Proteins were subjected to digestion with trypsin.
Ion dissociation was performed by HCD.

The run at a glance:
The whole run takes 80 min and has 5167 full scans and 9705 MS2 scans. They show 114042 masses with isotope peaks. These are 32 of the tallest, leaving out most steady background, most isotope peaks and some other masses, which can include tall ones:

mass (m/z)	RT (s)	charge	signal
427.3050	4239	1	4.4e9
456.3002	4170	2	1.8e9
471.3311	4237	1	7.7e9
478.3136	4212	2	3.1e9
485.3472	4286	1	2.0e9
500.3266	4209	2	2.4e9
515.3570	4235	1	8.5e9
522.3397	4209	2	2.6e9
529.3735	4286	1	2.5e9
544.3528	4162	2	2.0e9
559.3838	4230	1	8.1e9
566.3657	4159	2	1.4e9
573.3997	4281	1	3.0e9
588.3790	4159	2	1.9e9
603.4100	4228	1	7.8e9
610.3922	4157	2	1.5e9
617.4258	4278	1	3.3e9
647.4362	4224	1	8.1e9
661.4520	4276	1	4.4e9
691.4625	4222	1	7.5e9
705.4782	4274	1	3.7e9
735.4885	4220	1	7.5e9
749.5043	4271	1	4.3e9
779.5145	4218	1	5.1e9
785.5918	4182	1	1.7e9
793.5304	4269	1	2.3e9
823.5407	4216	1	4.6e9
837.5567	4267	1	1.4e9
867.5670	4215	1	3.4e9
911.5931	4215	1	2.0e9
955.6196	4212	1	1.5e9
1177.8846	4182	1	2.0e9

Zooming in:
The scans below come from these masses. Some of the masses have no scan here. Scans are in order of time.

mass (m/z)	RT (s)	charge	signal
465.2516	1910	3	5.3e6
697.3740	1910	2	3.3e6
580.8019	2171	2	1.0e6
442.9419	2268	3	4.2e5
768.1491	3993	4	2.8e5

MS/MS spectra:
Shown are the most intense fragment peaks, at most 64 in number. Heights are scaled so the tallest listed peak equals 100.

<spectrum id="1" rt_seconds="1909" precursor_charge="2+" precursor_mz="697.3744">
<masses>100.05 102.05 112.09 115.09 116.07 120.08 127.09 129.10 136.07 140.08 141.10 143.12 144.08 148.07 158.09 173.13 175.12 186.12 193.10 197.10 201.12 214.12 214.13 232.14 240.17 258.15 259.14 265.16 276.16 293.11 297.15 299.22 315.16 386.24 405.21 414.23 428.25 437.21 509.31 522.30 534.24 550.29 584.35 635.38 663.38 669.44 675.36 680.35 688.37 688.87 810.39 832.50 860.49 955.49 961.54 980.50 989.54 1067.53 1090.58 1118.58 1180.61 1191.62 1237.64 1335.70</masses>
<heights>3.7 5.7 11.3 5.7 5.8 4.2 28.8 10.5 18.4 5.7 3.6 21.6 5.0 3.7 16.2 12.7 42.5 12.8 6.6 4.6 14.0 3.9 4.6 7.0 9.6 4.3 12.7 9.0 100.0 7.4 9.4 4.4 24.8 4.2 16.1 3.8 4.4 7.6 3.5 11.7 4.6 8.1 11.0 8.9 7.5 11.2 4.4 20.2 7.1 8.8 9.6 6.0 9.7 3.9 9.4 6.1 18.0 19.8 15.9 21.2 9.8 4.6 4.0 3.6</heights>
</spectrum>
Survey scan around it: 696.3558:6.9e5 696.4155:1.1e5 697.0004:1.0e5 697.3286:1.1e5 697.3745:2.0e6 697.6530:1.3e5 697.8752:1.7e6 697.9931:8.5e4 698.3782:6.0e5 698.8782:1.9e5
What each peak is:
ion	m/z
y1+ +R	175.12
y2+ +T	276.16
y3+ +E	405.21
y4+ +E	534.24
y6+ +IY	810.39
y8+ +GL	980.50
y9+ +S	1067.53
y10+ +I	1180.61
b1+ +[+57.0215]-R	214.13
b5+	584.35
b7+ +IY	860.49
b8+ +E	989.54
b9+ +E	1118.58
y1-NH3+	158.09
y2-NH3+	259.14
a2+	299.22
a7+	832.50
a8+	961.54
a9+	1090.58
p-H2O++	688.37
int. IS-CO	173.13
int. IS	201.12
int. ISG	258.15
int. YE	293.11
Imm-E	102.05
Imm-R-NH3	112.09
Imm-Y	136.07
p-H2O++ isotope	688.87
Proposed sequence: [+57.0215]-RISGLIYEETR
Confidence: 0.90
Also possible: n/a

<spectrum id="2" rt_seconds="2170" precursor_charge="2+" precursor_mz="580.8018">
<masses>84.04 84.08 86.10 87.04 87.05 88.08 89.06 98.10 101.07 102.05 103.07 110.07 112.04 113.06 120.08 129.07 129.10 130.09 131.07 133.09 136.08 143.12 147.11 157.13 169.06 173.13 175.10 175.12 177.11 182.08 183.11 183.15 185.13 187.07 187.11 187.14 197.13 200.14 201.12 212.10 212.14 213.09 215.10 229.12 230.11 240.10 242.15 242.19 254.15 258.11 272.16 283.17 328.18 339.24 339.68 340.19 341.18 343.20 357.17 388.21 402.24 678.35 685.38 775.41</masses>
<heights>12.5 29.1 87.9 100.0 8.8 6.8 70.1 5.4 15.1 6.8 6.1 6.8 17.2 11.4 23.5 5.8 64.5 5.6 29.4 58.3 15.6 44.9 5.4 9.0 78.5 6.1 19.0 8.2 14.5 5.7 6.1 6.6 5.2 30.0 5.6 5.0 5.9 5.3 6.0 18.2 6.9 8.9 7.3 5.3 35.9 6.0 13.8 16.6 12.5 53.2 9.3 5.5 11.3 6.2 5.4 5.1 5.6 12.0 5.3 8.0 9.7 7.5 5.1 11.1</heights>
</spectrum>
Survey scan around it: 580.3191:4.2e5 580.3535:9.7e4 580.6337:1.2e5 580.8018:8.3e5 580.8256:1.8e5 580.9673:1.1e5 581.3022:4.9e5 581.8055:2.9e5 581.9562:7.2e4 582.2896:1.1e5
What each peak is: nothing assigned
Proposed sequence: no confident match

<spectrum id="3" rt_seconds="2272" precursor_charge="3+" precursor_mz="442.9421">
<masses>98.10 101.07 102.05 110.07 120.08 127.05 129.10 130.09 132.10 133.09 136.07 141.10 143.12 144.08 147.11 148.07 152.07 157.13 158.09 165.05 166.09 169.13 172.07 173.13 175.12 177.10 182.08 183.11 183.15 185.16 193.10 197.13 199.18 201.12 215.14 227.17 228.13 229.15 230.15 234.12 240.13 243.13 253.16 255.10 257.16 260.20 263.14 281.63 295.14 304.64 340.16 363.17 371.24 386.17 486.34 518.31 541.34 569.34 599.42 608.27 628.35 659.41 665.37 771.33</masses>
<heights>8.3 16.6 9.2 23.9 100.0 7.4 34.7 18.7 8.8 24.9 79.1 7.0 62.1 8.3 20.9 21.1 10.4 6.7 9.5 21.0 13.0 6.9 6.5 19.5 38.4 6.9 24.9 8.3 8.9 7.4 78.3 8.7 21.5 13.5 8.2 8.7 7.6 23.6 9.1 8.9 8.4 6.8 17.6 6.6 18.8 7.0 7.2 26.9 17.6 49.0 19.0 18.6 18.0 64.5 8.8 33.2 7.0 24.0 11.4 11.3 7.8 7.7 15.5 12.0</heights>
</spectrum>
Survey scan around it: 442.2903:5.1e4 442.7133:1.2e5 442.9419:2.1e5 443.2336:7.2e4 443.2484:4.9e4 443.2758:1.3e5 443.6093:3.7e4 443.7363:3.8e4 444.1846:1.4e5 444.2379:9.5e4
What each peak is:
ion	m/z
y1+ +K	147.11
y2+ +L	260.20
y4++ +QA	230.15
y6+ +TV	659.41
b4+	569.34
y1-H2O+	129.10
y1-NH3+	130.09
a1+	143.12
a4+	541.34
Imm-Q	101.07
Imm-E	102.05
Proposed sequence: [+57.0215]-LRLEVTVQALK
Confidence: 0.15
Also possible: LRLE[+57.0215]VTVQALK [0.10]
Too few site-determining ions to place the modification firmly.

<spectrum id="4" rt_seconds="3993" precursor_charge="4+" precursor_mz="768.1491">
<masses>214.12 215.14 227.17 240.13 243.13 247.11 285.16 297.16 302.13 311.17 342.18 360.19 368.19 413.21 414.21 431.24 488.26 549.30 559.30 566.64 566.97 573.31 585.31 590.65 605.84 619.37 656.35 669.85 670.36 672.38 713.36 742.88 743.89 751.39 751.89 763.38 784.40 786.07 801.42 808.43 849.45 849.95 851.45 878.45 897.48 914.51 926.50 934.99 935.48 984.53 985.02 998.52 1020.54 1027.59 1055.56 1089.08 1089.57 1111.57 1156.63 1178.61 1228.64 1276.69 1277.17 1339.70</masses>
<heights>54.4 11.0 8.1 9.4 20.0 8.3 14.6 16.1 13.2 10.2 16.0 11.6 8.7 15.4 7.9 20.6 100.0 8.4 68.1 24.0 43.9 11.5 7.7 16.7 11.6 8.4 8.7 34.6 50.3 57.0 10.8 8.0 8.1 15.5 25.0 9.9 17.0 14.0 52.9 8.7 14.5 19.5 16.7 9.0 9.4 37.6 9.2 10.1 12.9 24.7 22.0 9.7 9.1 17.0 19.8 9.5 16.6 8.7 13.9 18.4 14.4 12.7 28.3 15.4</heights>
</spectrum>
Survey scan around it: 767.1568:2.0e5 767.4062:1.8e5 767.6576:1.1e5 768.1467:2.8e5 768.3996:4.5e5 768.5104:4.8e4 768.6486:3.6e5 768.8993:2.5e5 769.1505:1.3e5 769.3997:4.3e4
What each peak is: nothing assigned
Proposed sequence: no confident match

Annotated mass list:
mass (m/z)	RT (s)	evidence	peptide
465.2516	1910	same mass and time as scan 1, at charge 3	[+57.0215]-RISGLIYEETR
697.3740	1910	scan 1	[+57.0215]-RISGLIYEETR
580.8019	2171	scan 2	unknown
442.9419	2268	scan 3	[+57.0215]-LRLEVTVQALK (only a guess)
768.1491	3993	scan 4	unknown